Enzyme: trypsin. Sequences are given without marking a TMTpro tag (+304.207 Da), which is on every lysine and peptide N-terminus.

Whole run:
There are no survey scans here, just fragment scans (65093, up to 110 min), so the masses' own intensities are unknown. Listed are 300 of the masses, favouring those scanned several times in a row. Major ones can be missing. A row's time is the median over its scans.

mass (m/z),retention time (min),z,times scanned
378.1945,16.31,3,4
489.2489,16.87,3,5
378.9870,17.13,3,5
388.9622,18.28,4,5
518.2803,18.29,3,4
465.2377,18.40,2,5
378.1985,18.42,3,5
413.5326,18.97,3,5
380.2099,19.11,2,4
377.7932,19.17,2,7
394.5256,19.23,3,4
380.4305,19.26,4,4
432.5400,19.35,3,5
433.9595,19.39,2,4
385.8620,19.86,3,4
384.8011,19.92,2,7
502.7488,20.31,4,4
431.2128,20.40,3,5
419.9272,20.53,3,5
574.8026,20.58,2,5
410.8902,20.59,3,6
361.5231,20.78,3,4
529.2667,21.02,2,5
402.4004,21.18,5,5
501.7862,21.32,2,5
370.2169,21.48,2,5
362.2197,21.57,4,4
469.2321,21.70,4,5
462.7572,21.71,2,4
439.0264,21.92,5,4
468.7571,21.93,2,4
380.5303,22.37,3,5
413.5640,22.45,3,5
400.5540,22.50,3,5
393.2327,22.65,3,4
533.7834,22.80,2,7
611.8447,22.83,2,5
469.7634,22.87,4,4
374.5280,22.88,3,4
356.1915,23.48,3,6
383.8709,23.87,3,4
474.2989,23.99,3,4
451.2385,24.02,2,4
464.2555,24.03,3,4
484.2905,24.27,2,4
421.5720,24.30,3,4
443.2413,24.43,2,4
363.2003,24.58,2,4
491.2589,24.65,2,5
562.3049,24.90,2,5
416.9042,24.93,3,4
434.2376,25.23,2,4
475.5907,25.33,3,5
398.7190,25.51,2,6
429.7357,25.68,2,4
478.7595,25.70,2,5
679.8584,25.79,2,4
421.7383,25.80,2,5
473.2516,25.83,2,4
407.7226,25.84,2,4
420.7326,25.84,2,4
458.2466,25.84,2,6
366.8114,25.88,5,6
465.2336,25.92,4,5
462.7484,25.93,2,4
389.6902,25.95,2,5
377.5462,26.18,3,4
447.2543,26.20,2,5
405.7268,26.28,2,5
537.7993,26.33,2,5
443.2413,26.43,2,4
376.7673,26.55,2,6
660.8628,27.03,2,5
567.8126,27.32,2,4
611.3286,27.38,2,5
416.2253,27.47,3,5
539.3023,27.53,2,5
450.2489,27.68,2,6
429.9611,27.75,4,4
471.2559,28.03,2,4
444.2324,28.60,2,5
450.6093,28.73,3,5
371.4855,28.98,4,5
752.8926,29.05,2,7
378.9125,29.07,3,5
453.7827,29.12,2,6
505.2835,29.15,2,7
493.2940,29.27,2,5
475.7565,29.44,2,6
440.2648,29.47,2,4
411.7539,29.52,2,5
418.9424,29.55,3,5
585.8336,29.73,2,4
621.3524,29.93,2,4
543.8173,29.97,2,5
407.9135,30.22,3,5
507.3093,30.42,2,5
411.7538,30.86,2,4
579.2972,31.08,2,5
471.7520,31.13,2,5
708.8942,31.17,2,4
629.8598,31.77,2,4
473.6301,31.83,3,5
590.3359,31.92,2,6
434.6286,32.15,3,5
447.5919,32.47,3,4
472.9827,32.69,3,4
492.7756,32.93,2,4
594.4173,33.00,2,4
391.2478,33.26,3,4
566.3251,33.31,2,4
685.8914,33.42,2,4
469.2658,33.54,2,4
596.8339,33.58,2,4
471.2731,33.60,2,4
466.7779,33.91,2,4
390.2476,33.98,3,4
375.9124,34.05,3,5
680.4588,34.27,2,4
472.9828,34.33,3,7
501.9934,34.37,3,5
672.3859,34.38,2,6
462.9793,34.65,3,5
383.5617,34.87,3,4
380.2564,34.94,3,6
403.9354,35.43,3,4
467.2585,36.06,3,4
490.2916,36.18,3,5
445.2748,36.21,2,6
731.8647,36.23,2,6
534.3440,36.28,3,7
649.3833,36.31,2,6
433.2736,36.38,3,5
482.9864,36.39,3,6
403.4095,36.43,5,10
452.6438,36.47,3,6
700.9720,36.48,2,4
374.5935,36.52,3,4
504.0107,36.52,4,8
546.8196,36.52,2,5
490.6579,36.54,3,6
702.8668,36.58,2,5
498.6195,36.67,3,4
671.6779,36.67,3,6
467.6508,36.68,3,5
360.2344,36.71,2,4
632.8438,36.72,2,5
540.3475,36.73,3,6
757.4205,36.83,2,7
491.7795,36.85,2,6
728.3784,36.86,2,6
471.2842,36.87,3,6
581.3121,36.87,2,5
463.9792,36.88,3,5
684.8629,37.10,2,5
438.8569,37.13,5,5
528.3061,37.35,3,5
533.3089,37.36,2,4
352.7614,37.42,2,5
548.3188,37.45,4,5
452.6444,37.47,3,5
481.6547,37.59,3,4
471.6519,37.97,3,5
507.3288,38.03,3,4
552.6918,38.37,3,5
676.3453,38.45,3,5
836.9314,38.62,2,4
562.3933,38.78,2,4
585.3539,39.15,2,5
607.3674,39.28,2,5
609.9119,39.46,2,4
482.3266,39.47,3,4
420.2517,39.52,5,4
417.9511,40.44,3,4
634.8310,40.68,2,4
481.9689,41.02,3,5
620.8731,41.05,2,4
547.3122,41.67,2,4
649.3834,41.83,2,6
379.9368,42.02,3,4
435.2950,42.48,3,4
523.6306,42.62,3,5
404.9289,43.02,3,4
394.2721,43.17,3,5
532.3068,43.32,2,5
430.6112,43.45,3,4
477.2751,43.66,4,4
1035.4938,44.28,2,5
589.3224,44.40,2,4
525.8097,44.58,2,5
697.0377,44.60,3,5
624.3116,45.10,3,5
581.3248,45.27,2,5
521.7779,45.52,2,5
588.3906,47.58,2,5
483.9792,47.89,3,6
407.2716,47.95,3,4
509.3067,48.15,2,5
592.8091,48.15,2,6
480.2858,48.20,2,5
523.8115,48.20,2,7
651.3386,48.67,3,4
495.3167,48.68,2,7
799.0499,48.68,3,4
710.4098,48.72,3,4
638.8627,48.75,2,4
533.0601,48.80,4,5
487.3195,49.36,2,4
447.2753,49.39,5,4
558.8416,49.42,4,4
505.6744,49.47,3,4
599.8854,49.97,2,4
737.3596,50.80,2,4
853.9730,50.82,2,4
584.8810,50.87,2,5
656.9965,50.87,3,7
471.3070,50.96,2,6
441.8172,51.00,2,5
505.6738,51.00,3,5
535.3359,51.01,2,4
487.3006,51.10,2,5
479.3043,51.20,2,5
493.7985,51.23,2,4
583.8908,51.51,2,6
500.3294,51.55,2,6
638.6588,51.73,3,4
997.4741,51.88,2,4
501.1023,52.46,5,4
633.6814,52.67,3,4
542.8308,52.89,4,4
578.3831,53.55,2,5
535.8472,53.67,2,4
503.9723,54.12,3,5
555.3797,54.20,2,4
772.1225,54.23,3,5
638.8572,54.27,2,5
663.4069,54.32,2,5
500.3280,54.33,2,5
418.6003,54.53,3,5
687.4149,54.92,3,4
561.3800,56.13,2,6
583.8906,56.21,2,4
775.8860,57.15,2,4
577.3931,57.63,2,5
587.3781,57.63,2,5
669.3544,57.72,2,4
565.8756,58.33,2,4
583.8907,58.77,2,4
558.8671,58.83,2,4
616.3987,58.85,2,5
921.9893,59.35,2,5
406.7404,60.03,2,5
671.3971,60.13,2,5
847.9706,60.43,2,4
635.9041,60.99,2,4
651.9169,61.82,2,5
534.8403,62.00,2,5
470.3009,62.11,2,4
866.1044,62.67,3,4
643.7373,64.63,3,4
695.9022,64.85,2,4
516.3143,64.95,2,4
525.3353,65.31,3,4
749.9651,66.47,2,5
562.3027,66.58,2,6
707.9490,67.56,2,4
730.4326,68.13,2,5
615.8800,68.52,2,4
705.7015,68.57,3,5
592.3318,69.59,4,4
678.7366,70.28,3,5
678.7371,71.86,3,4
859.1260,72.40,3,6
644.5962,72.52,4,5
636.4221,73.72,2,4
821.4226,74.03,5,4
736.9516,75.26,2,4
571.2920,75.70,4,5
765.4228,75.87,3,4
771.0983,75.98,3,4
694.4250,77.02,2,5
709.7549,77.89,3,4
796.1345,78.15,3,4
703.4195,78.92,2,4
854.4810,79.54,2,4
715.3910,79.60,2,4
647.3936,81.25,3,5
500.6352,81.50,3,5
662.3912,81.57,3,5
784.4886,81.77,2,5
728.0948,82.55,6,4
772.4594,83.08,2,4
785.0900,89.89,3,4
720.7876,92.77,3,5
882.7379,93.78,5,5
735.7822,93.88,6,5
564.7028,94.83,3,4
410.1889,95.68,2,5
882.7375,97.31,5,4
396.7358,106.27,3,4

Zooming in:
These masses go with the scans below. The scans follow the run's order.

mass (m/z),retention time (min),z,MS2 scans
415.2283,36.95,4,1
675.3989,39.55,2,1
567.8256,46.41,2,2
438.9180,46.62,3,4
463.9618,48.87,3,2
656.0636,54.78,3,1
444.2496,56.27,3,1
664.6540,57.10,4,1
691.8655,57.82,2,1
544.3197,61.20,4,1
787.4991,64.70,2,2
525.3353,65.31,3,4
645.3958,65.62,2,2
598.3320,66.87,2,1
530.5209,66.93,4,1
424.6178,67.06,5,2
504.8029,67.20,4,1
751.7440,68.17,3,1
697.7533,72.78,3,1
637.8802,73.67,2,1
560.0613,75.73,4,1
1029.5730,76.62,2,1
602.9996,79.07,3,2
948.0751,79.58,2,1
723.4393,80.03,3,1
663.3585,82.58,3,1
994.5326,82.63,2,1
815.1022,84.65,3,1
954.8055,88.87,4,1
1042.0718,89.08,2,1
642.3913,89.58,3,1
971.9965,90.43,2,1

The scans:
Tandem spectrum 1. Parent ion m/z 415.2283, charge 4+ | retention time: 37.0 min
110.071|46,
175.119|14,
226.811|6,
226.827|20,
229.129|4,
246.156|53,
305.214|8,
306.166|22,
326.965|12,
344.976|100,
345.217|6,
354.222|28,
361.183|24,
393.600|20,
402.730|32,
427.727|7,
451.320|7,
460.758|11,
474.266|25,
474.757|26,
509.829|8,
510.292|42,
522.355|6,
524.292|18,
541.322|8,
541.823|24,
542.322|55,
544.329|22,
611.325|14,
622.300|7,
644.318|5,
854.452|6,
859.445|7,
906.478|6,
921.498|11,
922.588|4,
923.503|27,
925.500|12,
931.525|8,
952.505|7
ID: VERN(deam)GSVHIDAR
Estimated confidence: 0.99
Peak labels: y1 (175.119) | y2 (246.156) | y3 (361.183) | y4 (474.266) | y5 (611.325) | y5++ (306.166) | y8 (854.452) | y8++ (427.727) | b3++ (345.217) | b4++ (402.730) | b6++ (474.757) | b7++ (524.292) | y2-NH3 (229.129) | Imm-H (110.071) | intact tag (305.214)

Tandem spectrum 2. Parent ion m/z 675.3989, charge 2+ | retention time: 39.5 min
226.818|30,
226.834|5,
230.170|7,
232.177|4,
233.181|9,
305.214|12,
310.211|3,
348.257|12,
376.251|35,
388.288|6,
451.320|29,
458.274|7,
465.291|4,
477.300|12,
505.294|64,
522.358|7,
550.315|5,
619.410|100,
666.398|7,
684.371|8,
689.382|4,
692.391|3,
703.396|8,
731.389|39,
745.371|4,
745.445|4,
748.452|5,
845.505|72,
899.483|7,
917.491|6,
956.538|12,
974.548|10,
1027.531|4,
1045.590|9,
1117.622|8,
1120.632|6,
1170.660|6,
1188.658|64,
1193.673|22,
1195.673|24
ID: AEPQ(deam)PAK
Estimated confidence: 0.99
Peak labels: y1 (451.320) | y2 (522.358) | y3 (619.410) | y4 (748.452) | y5 (845.505) | y6 (974.548) | b1 (376.251) | b2 (505.294) | b4 (731.389) | b6 (899.483) | y6-H2O (956.538) | a1 (348.257) | a2 (477.300) | a4 (703.396) | precursor-H2O++ (666.398) | intact tag (305.214)

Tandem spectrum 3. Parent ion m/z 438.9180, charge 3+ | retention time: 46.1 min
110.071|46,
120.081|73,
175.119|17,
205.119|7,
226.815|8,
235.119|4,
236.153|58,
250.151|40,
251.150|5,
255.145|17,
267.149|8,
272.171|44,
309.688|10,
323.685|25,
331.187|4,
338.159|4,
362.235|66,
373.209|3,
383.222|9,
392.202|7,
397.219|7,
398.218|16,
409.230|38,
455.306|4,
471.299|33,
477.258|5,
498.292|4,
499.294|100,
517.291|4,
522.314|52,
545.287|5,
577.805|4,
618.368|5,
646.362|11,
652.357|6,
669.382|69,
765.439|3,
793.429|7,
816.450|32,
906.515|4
ID: GHFFLHPR
Estimated confidence: 0.99
Peak labels: y1 (175.119) | y2 (272.171) | y3 (409.230) | y3++ (205.119) | y4 (522.314) | y5 (669.382) | y6 (816.450) | y7++ (477.258) | b1 (362.235) | b2 (499.294) | b2++ (250.151) | b3 (646.362) | b3++ (323.685) | b4 (793.429) | b4++ (397.219) | b5 (906.515) | y2-NH3 (255.145) | y3-NH3 (392.202) | y5-NH3 (652.357) | a2 (471.299) | a3 (618.368) | a4 (765.439) | int HP (235.119) | int LH (251.150) | int FLH (398.218) | int HFFL (545.287) | Imm-H (110.071) | Imm-F (120.081)

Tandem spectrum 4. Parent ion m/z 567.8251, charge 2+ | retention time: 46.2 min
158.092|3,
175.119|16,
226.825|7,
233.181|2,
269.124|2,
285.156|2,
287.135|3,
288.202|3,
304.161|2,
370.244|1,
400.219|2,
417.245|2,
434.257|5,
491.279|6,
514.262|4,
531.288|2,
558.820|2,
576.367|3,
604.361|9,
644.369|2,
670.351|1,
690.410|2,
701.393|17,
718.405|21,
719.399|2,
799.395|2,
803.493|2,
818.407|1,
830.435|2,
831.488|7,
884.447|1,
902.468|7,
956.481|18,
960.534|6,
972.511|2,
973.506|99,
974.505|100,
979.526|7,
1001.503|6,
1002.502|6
ID: EGLNIER
Estimated confidence: 0.99
Peak labels: y1 (175.119) | y2 (304.161) | y3 (417.245) | y4 (531.288) | y5 (644.369) | y6 (701.393) | b1 (434.257) | b2 (491.279) | b3 (604.361) | b4 (718.405) | b5 (831.488) | b6 (960.534) | y1-NH3 (158.092) | y2-NH3 (287.135) | y3-NH3 (400.219) | y4-NH3 (514.262) | a3 (576.367) | a4 (690.410) | a5 (803.493) | precursor-H2O++ (558.820) | int GLN (285.156)

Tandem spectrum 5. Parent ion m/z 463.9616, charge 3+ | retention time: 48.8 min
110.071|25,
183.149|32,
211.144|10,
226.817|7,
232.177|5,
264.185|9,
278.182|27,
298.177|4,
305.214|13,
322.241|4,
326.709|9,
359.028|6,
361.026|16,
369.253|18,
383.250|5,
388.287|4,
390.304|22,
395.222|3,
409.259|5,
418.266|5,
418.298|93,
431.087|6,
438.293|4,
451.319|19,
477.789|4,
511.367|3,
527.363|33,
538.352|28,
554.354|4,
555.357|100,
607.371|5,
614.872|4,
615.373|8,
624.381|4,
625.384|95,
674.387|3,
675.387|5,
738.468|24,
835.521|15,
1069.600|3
ID: LHPLSSK
Estimated confidence: 0.99
Peak labels: y1 (451.319) | y2 (538.352) | y3 (625.384) | y4 (738.468) | y5 (835.521) | y5++ (418.266) | b1 (418.298) | b2 (555.357) | b2++ (278.182) | b3++ (326.709) | b4++ (383.250) | y3-H2O (607.371) | y5-H2O++ (409.259) | y6-H2O++ (477.789) | a1 (390.304) | a2 (527.363) | int PL-CO (183.149) | int PL (211.144) | int PLS (298.177) | Imm-H (110.071) | intact tag (305.214)

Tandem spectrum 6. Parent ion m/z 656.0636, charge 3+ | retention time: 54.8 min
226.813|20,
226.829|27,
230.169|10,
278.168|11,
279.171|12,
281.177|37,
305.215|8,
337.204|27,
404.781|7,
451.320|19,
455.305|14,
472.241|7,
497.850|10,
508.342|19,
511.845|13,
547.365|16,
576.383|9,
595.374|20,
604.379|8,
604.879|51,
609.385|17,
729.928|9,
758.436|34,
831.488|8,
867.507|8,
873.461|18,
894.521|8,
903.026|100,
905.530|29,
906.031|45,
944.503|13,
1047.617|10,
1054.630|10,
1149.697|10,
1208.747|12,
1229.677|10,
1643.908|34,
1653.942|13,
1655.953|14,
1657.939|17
ID: KATLADYSGK
Estimated confidence: 0.99
Peak labels: y1 (451.320) | y2 (508.342) | y3 (595.374) | y4 (758.436) | y5 (873.461) | y6 (944.503) | y9 (1229.677) | b2++ (404.781) | b3++ (455.305) | b4++ (511.845) | b5++ (547.365) | b6 (1208.747) | b6++ (604.879) | b8++ (729.928) | intact tag (305.215)

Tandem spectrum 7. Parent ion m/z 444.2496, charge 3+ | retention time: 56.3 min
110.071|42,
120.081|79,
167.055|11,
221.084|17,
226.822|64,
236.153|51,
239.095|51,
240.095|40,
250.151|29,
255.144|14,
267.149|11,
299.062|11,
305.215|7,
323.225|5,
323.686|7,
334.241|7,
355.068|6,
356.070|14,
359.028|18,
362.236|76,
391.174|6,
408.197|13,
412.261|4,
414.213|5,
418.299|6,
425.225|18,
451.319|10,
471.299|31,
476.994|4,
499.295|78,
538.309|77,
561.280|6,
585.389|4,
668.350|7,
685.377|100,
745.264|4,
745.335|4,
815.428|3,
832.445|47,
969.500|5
Compared with scan 3, the neutral mass is about 15.99 Da heavier. The peaks in common include scan 3's b1, b2, b2++ and b3++. Shifted by that mass: scan 3's y3 to 425.225, y4 to 538.309, y5 to 685.377, y6 to 832.445.
ID: GHFFLH(ox)PR
Estimated confidence: 0.75
Peak labels: y3 (425.225) | y4 (538.309) | y5 (685.377) | y6 (832.445) | y7 (969.500) | b1 (362.236) | b2 (499.295) | b2++ (250.151) | b3++ (323.686) | y2-NH3 (255.144) | y3-NH3 (408.197) | y5-NH3 (668.350) | a1 (334.241) | a2 (471.299) | int FLH(ox) (414.213) | int FFLH(ox) (561.280) | Imm-H (110.071) | Imm-F (120.081) | intact tag (305.215)

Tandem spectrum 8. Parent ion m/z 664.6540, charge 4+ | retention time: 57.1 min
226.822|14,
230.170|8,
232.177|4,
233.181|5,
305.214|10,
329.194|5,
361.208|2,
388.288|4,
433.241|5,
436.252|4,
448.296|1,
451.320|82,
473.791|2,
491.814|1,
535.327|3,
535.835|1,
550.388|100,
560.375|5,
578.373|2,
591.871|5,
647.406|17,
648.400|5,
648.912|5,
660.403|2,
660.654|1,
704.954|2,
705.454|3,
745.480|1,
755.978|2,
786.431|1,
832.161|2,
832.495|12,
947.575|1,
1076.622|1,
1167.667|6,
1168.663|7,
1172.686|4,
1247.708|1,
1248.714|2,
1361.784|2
ID: GKTSSIIITAEGQKPGR
Estimated confidence: 0.60
Also possible: GKTSSILITAEGQKPGR - 0.30
Peak labels under the best match: y3 (329.194) | y6++ (473.791) | y9 (1247.708) | b3++ (448.296) | b4++ (491.814) | b5++ (535.327) | b6++ (591.871) | b8++ (704.954) | precursor-NH3++++ (660.403) | intact tag (305.214) | precursor-NH3++++ M+1 (660.654) | b8++ M+1 (705.454) | y9 M+1 (1248.714)

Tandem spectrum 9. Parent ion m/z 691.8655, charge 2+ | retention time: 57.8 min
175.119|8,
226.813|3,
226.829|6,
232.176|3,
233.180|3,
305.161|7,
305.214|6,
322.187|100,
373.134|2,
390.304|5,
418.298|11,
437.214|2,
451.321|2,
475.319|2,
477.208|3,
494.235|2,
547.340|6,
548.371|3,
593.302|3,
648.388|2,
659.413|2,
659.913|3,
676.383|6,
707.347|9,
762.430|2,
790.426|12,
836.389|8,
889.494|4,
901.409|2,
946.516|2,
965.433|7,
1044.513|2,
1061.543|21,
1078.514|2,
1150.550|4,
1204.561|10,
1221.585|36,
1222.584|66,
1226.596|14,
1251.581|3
ID: IEENVGDFR
Estimated confidence: 0.99
Peak labels: y1 (175.119) | y2 (322.187) | y3 (437.214) | y4 (494.235) | y5 (593.302) | y6 (707.347) | y7 (836.389) | y8 (965.433) | b1 (418.298) | b2 (547.340) | b3 (676.383) | b4 (790.426) | b5 (889.494) | b6 (946.516) | b7 (1061.543) | y2-NH3 (305.161) | y4-NH3 (477.208) | b7-NH3 (1044.513) | a1 (390.304) | a3 (648.388) | a4 (762.430) | int EEN (373.134) | intact tag (305.214)

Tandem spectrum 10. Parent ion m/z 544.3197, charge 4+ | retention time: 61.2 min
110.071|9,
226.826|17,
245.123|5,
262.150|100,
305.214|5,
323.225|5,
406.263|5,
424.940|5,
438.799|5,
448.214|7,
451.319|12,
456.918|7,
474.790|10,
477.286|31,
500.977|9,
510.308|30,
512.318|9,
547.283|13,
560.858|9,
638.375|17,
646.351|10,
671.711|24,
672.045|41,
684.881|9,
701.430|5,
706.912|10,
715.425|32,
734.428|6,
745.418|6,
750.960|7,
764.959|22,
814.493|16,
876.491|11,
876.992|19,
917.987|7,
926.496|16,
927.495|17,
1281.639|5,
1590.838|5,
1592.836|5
ID: KRPFYQ(deam)VVVADSR
Estimated confidence: 0.95
Peak labels: y2 (262.150) | y4 (448.214) | y5 (547.283) | y6 (646.351) | y7 (745.418) | y11 (1281.639) | b6++ (715.425) | b6+++ (477.286) | b7++ (764.959) | b7+++ (510.308) | b8++ (814.493) | b11+++ (638.375) | y2-NH3 (245.123) | b2-NH3++ (438.799) | b4-NH3++ (560.858) | b6-NH3++ (706.912) | intact tag (305.214)

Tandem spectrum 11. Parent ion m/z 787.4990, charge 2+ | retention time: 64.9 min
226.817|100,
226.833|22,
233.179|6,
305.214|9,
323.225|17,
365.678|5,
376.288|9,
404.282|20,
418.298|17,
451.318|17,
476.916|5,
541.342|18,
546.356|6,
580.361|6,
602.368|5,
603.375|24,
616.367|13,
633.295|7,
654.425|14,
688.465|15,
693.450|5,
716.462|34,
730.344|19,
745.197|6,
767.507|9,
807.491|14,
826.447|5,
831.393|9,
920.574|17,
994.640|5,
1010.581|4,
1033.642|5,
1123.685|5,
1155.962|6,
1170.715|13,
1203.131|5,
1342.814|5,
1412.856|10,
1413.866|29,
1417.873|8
ID: VHIINLEK
Estimated confidence: 0.99
Peak labels: y1 (451.318) | y2 (580.361) | y3 (693.450) | y4 (807.491) | y5 (920.574) | y6 (1033.642) | y7 (1170.715) | b1 (404.282) | b2 (541.342) | b3 (654.425) | b4 (767.507) | b6 (994.640) | b7 (1123.685) | a1 (376.288) | intact tag (305.214)

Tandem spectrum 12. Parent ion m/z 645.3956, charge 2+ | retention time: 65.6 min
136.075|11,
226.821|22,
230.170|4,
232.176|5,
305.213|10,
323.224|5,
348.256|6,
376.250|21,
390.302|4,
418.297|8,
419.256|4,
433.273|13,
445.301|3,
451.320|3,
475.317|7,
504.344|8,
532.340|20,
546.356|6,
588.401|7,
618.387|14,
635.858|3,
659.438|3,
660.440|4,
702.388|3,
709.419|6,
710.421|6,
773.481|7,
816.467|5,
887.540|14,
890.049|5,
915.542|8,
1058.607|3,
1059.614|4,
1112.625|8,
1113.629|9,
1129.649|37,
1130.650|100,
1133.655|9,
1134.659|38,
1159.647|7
ID: AVLANLTAGR
Estimated confidence: 0.90
Peak labels: y7 (702.388) | b1 (376.250) | b2 (475.317) | b3 (588.401) | b4 (659.438) | b5 (773.481) | a1 (348.256) | intact tag (305.213)

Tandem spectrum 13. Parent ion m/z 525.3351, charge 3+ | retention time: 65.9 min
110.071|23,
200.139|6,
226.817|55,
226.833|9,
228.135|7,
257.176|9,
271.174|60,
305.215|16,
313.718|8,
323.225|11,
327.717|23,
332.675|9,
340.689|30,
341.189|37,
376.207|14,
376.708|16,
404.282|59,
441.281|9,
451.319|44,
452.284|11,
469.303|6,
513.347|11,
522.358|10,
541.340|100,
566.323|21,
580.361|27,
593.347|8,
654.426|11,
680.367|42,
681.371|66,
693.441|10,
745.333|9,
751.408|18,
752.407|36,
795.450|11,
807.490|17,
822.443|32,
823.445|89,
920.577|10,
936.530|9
Same neutral mass as scan 11, at another charge. The peaks in common include scan 11's b1, b2, b3, y1, y2, y3, y4 and y5.
ID: VHIINLEK
Estimated confidence: 0.99
Peak labels: y1 (451.319) | y2 (580.361) | y3 (693.441) | y4 (807.490) | y5 (920.577) | b1 (404.282) | b2 (541.340) | b2++ (271.174) | b3 (654.426) | b3++ (327.717) | b5++ (441.281) | a2 (513.347) | int IN-CO (200.139) | int IN (228.135) | Imm-H (110.071) | intact tag (305.215)

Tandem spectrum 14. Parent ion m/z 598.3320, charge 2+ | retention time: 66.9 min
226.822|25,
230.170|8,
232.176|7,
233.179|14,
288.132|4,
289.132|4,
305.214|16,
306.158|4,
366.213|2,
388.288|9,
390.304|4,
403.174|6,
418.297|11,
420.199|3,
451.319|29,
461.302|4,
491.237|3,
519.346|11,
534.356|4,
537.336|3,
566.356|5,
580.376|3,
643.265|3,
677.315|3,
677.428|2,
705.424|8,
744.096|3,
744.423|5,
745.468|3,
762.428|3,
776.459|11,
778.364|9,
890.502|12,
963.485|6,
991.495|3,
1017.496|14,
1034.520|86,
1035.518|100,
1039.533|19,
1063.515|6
ID: LTWANMR
Estimated confidence: 0.99
Peak labels: y2 (306.158) | y3 (420.199) | y4 (491.237) | y5 (677.315) | y6 (778.364) | b1 (418.297) | b2 (519.346) | b3 (705.424) | b4 (776.459) | b5 (890.502) | y2-NH3 (289.132) | y3-NH3 (403.174) | a1 (390.304) | a3 (677.428) | intact tag (305.214)

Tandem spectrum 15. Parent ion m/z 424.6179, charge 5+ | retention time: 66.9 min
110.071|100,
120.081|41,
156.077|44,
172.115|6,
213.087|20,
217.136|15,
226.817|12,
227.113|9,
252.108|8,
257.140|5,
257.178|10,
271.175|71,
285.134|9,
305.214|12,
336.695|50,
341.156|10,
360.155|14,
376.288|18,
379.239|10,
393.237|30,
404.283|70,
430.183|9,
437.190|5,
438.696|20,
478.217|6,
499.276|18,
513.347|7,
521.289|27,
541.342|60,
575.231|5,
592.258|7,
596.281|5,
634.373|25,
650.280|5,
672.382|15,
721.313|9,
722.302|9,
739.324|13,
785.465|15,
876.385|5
ID: VHMLPDFVHFNHNAH
Estimated confidence: 0.99
Peak labels: y1 (156.077) | y2 (227.113) | y3 (341.156) | y4 (478.217) | y5 (592.258) | y6 (739.324) | y7 (876.385) | y7++ (438.696) | b1 (404.283) | b2 (541.342) | b2++ (271.175) | b3 (672.382) | b3++ (336.695) | b4 (785.465) | b4++ (393.237) | b6++ (499.276) | y5-NH3 (575.231) | y6-NH3 (722.302) | y7-NH3++ (430.183) | a1 (376.288) | a2 (513.347) | int PD (213.087) | int NH (252.108) | int HF-CO (257.140) | int HF (285.134) | int PDF (360.155) | int NHNA (437.190) | int PDFVH (596.281) | Imm-H (110.071) | Imm-F (120.081) | intact tag (305.214)

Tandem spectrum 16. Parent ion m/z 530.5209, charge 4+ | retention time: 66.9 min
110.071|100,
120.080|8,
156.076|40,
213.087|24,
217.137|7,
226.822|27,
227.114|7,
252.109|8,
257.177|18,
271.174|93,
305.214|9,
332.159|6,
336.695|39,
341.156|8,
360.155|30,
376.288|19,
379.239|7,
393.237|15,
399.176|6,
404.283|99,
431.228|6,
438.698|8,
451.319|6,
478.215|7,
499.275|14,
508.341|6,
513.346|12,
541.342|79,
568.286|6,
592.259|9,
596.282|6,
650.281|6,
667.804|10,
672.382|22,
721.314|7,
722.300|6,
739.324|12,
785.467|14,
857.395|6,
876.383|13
The same neutral mass as scan 15, in a different charge state and at about the same time. Shared peaks include scan 15's y1, y2, y3, y4, y5, y6, y7 and y7++.
ID: VHMLPDFVHFNHNAH
Estimated confidence: 0.99
Peak labels: y1 (156.076) | y2 (227.114) | y3 (341.156) | y4 (478.215) | y5 (592.259) | y6 (739.324) | y7 (876.383) | y7++ (438.698) | y11++ (667.804) | b1 (404.283) | b2 (541.342) | b2++ (271.174) | b3 (672.382) | b3++ (336.695) | b4 (785.467) | b4++ (393.237) | b6++ (499.275) | y6-NH3 (722.300) | a1 (376.288) | a2 (513.346) | int PD (213.087) | int NH (252.109) | int PDF (360.155) | int HFN (399.176) | int PDFVH (596.282) | Imm-H (110.071) | Imm-F (120.080) | intact tag (305.214)

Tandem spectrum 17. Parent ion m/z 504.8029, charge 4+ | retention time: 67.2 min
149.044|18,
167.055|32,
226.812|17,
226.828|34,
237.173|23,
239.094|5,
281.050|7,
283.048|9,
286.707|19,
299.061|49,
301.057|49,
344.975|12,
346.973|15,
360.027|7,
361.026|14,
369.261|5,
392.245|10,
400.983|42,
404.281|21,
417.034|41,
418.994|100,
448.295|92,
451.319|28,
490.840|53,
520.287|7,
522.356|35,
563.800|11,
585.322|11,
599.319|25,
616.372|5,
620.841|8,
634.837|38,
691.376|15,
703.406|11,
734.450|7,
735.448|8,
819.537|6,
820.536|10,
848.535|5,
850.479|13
ID: GRPYFNSAALIAK
Estimated confidence: 0.99
Peak labels: y1 (451.319) | y2 (522.356) | b6++ (520.287) | b7++ (563.800) | b8++ (599.319) | b9++ (634.837) | b10++ (691.376)

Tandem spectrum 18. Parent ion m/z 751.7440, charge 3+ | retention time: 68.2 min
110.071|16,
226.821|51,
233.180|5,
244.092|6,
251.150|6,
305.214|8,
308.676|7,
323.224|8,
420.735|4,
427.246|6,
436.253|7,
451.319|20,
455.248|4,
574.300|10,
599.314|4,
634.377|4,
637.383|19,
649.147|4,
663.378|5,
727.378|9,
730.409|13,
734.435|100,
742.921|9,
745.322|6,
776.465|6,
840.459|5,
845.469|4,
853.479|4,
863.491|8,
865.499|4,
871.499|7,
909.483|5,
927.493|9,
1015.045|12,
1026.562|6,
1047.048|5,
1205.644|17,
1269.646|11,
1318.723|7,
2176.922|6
ID: M(ox)FQLSVQDIHPGEK
Estimated confidence: 0.99
Peak labels: y1 (451.319) | y3 (637.383) | y4 (734.435) | y5 (871.499) | y5++ (436.253) | b2 (599.314) | b3 (727.378) | b4 (840.459) | b5 (927.493) | b6 (1026.562) | b8 (1269.646) | y5-H2O (853.479) | y5-H2O++ (427.246) | b3-CH4SO (663.378) | b4-CH4SO (776.465) | b5-CH4SO (863.491) | b5-H2O (909.483) | b8-CH4SO (1205.644) | b9-CH4SO (1318.723) | precursor-CH4SO+++ (730.409) | int QD (244.092) | int IH (251.150) | Imm-H (110.071) | intact tag (305.214)

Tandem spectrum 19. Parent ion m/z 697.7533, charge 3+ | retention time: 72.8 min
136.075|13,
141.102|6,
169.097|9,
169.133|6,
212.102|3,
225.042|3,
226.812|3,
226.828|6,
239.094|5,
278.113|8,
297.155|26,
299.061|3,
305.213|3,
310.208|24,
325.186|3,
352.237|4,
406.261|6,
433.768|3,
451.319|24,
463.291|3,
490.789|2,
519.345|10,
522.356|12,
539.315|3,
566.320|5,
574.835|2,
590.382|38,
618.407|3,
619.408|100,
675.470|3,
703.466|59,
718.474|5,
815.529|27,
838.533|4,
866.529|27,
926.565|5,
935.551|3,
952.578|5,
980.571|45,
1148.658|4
ID: TLALYNPAQPVPAK
Estimated confidence: 0.99
Peak labels: y1 (451.319) | y2 (522.356) | y3 (619.408) | y3++ (310.208) | y4 (718.474) | y5 (815.529) | b1 (406.261) | b2 (519.345) | b3 (590.382) | b4 (703.466) | b5 (866.529) | b6 (980.571) | b8 (1148.658) | y6-NH3 (926.565) | a4 (675.470) | a5 (838.533) | a6 (952.578) | int PA-CO (141.102) | int PA (169.097) | int NP (212.102) | int YN (278.113) | int PAQ (297.155) | int QPV (325.186) | Imm-Y (136.075) | intact tag (305.213)

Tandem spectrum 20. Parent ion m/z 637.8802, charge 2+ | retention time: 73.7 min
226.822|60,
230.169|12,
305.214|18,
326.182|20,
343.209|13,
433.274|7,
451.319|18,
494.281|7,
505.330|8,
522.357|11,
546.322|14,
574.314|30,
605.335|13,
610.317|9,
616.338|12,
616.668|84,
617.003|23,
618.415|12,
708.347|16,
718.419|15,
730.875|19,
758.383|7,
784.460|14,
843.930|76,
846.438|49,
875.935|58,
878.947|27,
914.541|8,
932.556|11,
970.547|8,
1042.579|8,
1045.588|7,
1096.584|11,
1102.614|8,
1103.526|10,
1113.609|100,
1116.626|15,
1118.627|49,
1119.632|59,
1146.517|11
ID: WNLTLPAR
Estimated confidence: 0.90
Peak labels: y3 (343.209) | y7 (784.460) | b2 (605.335) | b3 (718.419) | b5 (932.556) | y3-NH3 (326.182) | b5-H2O (914.541) | intact tag (305.214)

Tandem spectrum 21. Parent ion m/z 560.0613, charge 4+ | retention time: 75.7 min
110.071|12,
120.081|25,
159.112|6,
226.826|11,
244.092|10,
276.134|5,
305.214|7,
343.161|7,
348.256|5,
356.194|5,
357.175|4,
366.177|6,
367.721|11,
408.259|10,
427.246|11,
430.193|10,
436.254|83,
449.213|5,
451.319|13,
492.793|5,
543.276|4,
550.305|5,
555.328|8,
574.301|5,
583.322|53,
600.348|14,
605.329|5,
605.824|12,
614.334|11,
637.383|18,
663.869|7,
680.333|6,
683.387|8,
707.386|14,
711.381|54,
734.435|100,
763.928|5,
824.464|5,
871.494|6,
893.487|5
Relative to scan 18, the neutral mass is about 15.99 Da lighter. Shared peaks include scan 18's y1, y3, y4 and y5. Moved by the same mass: that scan's b2 to 583.322, b3 to 711.381, b4 to 824.464.
ID: MFQLSVQDIHPGEK
Estimated confidence: 0.99
Peak labels: y1 (451.319) | y3 (637.383) | y4 (734.435) | y4++ (367.721) | y5 (871.494) | y6++ (492.793) | y7++ (550.305) | y8++ (614.334) | y9++ (663.869) | y10++ (707.386) | y11++ (763.928) | b1 (436.254) | b2 (583.322) | b3 (711.381) | b4 (824.464) | y5-H2O++ (427.246) | y8-H2O++ (605.329) | y8-NH3++ (605.824) | b5-H2O (893.487) | a1 (408.259) | a2 (555.328) | a3 (683.387) | int QD (244.092) | int FQ (276.134) | int VQD (343.161) | int QDI (357.175) | int DIH (366.177) | int SVQD (430.193) | Imm-H (110.071) | Imm-F (120.081) | intact tag (305.214)

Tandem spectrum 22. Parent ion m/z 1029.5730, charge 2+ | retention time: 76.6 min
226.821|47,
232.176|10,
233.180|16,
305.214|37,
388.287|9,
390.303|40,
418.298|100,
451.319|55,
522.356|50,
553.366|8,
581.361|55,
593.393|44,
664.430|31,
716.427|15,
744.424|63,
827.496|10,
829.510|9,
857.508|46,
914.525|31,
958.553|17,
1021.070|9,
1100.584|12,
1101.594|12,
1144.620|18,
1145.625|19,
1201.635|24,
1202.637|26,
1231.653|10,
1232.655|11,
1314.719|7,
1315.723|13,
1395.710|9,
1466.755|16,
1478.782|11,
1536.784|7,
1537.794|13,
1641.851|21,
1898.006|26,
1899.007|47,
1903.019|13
ID: IYYITADSYAAAK
Estimated confidence: 0.99
Peak labels: y1 (451.319) | y2 (522.356) | y3 (593.393) | y4 (664.430) | y5 (827.496) | y6 (914.525) | y8 (1100.584) | y9 (1201.635) | y10 (1314.719) | b1 (418.298) | b2 (581.361) | b3 (744.424) | b4 (857.508) | b5 (958.553) | b7 (1144.620) | b8 (1231.653) | b11 (1536.784) | a1 (390.303) | a2 (553.366) | a3 (716.427) | a4 (829.510) | intact tag (305.214) | y8 M+1 (1101.594) | b7 M+1 (1145.625) | y9 M+1 (1202.637) | b8 M+1 (1232.655) | b11 M+1 (1537.794)

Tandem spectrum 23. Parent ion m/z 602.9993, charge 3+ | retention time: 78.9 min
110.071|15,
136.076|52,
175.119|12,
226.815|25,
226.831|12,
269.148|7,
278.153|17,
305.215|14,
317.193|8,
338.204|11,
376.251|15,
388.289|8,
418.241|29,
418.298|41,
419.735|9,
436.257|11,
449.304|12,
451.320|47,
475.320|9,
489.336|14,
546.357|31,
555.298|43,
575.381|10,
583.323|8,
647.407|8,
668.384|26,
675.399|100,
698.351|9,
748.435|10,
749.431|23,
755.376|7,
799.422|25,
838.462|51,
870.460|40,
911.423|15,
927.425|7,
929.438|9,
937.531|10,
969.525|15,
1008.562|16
ID: LQEYVAMLHTAAR
Estimated confidence: 0.99
Peak labels: y1 (175.119) | y3 (317.193) | y4 (418.241) | y5 (555.298) | y5++ (278.153) | y6 (668.384) | y7 (799.422) | y8 (870.460) | y9 (969.525) | b1 (418.298) | b2 (546.357) | b3 (675.399) | b4 (838.462) | b5 (937.531) | b6 (1008.562) | y5-H2O++ (269.148) | a3 (647.407) | Imm-H (110.071) | Imm-Y (136.076) | intact tag (305.215)

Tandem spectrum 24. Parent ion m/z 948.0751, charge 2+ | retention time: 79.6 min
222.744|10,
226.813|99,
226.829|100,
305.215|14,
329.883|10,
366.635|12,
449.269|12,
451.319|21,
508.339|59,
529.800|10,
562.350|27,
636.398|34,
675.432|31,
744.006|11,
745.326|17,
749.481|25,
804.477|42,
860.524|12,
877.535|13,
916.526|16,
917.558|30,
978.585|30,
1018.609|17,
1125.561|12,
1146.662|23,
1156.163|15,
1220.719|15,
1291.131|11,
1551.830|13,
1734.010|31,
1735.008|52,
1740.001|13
ID: SGLLEITQLQGK
Estimated confidence: 0.99
Peak labels: y1 (451.319) | y2 (508.339) | y3 (636.398) | y4 (749.481) | y5 (877.535) | y6 (978.585) | y8 (1220.719) | b2 (449.269) | b3 (562.350) | b4 (675.432) | b5 (804.477) | b6 (917.558) | b7 (1018.609) | b8 (1146.662) | intact tag (305.215)

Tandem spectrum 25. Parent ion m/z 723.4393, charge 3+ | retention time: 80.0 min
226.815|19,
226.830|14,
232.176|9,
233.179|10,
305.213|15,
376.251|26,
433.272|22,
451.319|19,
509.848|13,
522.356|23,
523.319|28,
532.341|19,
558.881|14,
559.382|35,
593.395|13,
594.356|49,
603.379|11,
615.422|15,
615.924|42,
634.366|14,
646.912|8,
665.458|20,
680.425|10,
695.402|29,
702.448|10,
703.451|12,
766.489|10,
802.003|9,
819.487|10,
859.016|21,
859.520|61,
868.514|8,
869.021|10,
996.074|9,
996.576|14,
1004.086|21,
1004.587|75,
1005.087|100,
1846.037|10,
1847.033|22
ID: QVAGSLKLELAQFR
Estimated confidence: 0.90
Peak labels: y5 (634.366) | y13++ (868.514) | b1 (433.272) | b2 (532.341) | b3 (603.379) | b7++ (646.912) | b8++ (703.451) | y13-H2O++ (859.520) | intact tag (305.213) | y13++ M+1 (869.021)

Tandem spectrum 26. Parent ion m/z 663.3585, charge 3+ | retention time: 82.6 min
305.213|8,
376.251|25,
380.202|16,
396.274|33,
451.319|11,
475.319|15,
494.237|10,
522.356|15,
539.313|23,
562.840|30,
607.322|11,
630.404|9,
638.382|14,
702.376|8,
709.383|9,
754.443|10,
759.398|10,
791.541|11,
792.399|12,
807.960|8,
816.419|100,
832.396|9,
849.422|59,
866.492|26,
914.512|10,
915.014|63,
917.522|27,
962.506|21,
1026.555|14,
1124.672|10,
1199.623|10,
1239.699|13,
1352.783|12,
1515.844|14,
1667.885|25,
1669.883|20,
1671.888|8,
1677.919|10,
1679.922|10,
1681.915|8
ID: AYYGGPLIGNALSTMR
Estimated confidence: 0.99
Peak labels: y4 (494.237) | y5 (607.322) | y7 (792.399) | y8 (849.422) | y9 (962.506) | b1 (376.251) | b2 (539.313) | b3 (702.376) | b4 (759.398) | b5 (816.419) | b7 (1026.555) | y8-NH3 (832.396) | intact tag (305.213)
Probably mixed in: AVYLDFADAIKR [z=3] - b2 (475.319) | b3 (638.382) | y4 (791.541) | b5 (866.492) | y7 (1124.672) | b8 (1199.623) | y8 (1239.699) | y9 (1352.783) | y10 (1515.844)

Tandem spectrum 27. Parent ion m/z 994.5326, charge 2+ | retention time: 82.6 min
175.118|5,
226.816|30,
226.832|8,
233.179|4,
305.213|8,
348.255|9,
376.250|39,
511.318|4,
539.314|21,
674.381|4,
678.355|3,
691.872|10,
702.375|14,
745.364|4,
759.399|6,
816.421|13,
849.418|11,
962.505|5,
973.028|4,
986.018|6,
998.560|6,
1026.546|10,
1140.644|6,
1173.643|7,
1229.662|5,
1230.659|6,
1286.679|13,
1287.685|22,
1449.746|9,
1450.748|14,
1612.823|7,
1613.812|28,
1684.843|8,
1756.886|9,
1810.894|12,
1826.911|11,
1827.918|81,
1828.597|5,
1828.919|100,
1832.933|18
Same neutral mass as scan 26, in a different charge state and at about the same time. The peaks in common include scan 26's b1, b2, b3, b4, b5, b7, y8 and y9.
ID: AYYGGPLIGNALSTMR
Estimated confidence: 0.99
Peak labels: y1 (175.118) | y6 (678.355) | y8 (849.418) | y9 (962.505) | y12 (1229.662) | y13 (1286.679) | y14 (1449.746) | y15 (1612.823) | b1 (376.250) | b2 (539.314) | b3 (702.375) | b4 (759.399) | b5 (816.421) | b7 (1026.546) | a1 (348.255) | a2 (511.318) | a3 (674.381) | a7 (998.560) | precursor-NH3++ (986.018) | intact tag (305.213) | y12 M+1 (1230.659) | y14 M+1 (1450.748)

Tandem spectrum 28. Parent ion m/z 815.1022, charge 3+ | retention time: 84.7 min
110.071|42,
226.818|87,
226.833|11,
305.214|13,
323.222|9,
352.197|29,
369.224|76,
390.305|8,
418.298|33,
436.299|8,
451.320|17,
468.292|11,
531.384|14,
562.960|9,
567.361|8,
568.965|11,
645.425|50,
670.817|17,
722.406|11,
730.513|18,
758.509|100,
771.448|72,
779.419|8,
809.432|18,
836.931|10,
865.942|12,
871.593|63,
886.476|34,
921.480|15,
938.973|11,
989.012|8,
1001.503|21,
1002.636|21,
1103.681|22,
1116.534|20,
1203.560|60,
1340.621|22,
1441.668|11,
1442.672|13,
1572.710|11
ID: LIGGLIMTHSDDN(deam)GFVVPPR
Estimated confidence: 0.99
Peak labels: y3 (369.224) | y4 (468.292) | y5 (567.361) | y7 (771.448) | y8 (886.476) | y9 (1001.503) | y10 (1116.534) | y11 (1203.560) | y12 (1340.621) | y12++ (670.817) | y13 (1441.668) | y14 (1572.710) | b1 (418.298) | b2 (531.384) | b4 (645.425) | b5 (758.509) | b6 (871.593) | b7 (1002.636) | b8 (1103.681) | b12++ (779.419) | b13++ (836.931) | b15++ (938.973) | y3-NH3 (352.197) | a1 (390.305) | a5 (730.513) | precursor-NH3+++ (809.432) | Imm-H (110.071) | intact tag (305.214) | y13 M+1 (1442.672)

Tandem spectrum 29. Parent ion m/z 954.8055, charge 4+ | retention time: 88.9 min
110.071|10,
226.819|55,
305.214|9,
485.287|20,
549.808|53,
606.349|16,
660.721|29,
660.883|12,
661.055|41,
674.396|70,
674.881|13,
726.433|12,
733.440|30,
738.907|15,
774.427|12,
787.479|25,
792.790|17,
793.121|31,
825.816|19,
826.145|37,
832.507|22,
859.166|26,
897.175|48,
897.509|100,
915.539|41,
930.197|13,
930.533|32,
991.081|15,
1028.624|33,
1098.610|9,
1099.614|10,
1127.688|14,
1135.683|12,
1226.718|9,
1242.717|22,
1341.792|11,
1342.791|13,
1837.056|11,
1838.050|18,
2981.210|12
ID: VITDVHEIHQAKPVAEVVDVIQLPAFLAR
Estimated confidence: 0.99
Peak labels: y6 (674.396) | y7 (787.479) | y8 (915.539) | y9 (1028.624) | y10 (1127.688) | y11 (1242.717) | y12 (1341.792) | y17 (1837.056) | b4 (733.440) | b5 (832.507) | b6++ (485.287) | b7 (1098.610) | b7++ (549.808) | b8++ (606.349) | b9++ (674.881) | b10++ (738.907) | b11++ (774.427) | b12+++ (660.721) | b16+++ (792.790) | b17+++ (825.816) | b19+++ (897.175) | b20+++ (930.197) | Imm-H (110.071) | intact tag (305.214) | b12+++ M+1 (661.055) | b16+++ M+1 (793.121) | b17+++ M+1 (826.145) | b19+++ M+1 (897.509) | b20+++ M+1 (930.533) | b7 M+1 (1099.614) | y12 M+1 (1342.791) | y17 M+1 (1838.050)

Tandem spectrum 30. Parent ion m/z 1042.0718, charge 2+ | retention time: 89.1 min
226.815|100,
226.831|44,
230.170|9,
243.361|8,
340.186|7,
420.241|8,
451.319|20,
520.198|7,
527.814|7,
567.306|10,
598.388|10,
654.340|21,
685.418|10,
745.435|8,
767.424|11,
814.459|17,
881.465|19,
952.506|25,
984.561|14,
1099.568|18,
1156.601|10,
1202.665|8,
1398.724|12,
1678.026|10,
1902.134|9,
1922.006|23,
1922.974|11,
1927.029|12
ID: DFSLNAFGLESFK
Estimated confidence: 0.99
Peak labels: y1 (451.319) | y2 (598.388) | y3 (685.418) | y4 (814.459) | y6 (984.561) | y8 (1202.665) | b1 (420.241) | b2 (567.306) | b3 (654.340) | b4 (767.424) | b5 (881.465) | b6 (952.506) | b7 (1099.568) | b8 (1156.601) | b10 (1398.724)

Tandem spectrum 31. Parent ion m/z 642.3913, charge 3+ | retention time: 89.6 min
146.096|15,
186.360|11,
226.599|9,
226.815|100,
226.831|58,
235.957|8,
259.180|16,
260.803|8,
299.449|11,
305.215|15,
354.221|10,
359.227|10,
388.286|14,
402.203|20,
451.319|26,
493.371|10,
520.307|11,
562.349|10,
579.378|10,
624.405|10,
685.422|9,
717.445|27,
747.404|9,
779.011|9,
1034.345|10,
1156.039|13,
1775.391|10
ID: unassigned

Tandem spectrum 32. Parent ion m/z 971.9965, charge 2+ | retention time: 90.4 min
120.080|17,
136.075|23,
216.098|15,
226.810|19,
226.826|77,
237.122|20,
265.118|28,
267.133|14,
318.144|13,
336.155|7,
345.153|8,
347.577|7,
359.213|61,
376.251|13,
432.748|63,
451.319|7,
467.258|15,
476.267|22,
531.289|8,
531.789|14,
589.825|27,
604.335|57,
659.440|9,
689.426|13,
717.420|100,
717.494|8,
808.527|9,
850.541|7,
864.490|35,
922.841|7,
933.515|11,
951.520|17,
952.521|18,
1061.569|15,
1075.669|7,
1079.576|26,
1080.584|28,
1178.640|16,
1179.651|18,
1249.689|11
ID: ANNLFSQVAYTYTF
Estimated confidence: 0.99
Peak labels: y2 (267.133) | b1 (376.251) | b3 (604.335) | b4 (717.420) | b5 (864.490) | b6 (951.520) | b7 (1079.576) | b8 (1178.640) | b9 (1249.689) | b6-H2O (933.515) | b7-H2O (1061.569) | a4 (689.426) | int AYT-H2O (318.144) | int AYT (336.155) | Imm-F (120.080) | Imm-Y (136.075) | b6 M+1 (952.521) | b7 M+1 (1080.584) | b8 M+1 (1179.651)

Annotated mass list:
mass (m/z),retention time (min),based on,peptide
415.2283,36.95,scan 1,VERN(deam)GSVHIDAR
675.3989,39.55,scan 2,AEPQ(deam)PAK
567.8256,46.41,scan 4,EGLNIER
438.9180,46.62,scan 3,GHFFLHPR
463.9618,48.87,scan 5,LHPLSSK
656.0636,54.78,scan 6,KATLADYSGK
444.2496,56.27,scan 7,GHFFLH(ox)PR (uncertain)
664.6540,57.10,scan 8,GKTSSIIITAEGQKPGR (I or L uncertain)
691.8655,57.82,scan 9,IEENVGDFR
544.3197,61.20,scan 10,KRPFYQ(deam)VVVADSR
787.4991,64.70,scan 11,VHIINLEK
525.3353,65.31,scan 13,VHIINLEK
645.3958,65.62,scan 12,AVLANLTAGR
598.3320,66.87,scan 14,LTWANMR
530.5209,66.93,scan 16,VHMLPDFVHFNHNAH
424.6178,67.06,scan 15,VHMLPDFVHFNHNAH
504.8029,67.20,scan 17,GRPYFNSAALIAK
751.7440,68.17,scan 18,M(ox)FQLSVQDIHPGEK
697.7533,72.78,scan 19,TLALYNPAQPVPAK
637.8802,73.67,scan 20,WNLTLPAR
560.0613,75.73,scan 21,MFQLSVQDIHPGEK
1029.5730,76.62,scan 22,IYYITADSYAAAK
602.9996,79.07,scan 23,LQEYVAMLHTAAR
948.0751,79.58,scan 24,SGLLEITQLQGK
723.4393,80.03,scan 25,QVAGSLKLELAQFR
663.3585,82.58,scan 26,AYYGGPLIGNALSTMR
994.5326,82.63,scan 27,AYYGGPLIGNALSTMR
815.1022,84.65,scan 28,LIGGLIMTHSDDN(deam)GFVVPPR
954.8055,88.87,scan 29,VITDVHEIHQAKPVAEVVDVIQLPAFLAR
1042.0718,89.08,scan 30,DFSLNAFGLESFK
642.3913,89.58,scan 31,unknown
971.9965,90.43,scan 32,ANNLFSQVAYTYTF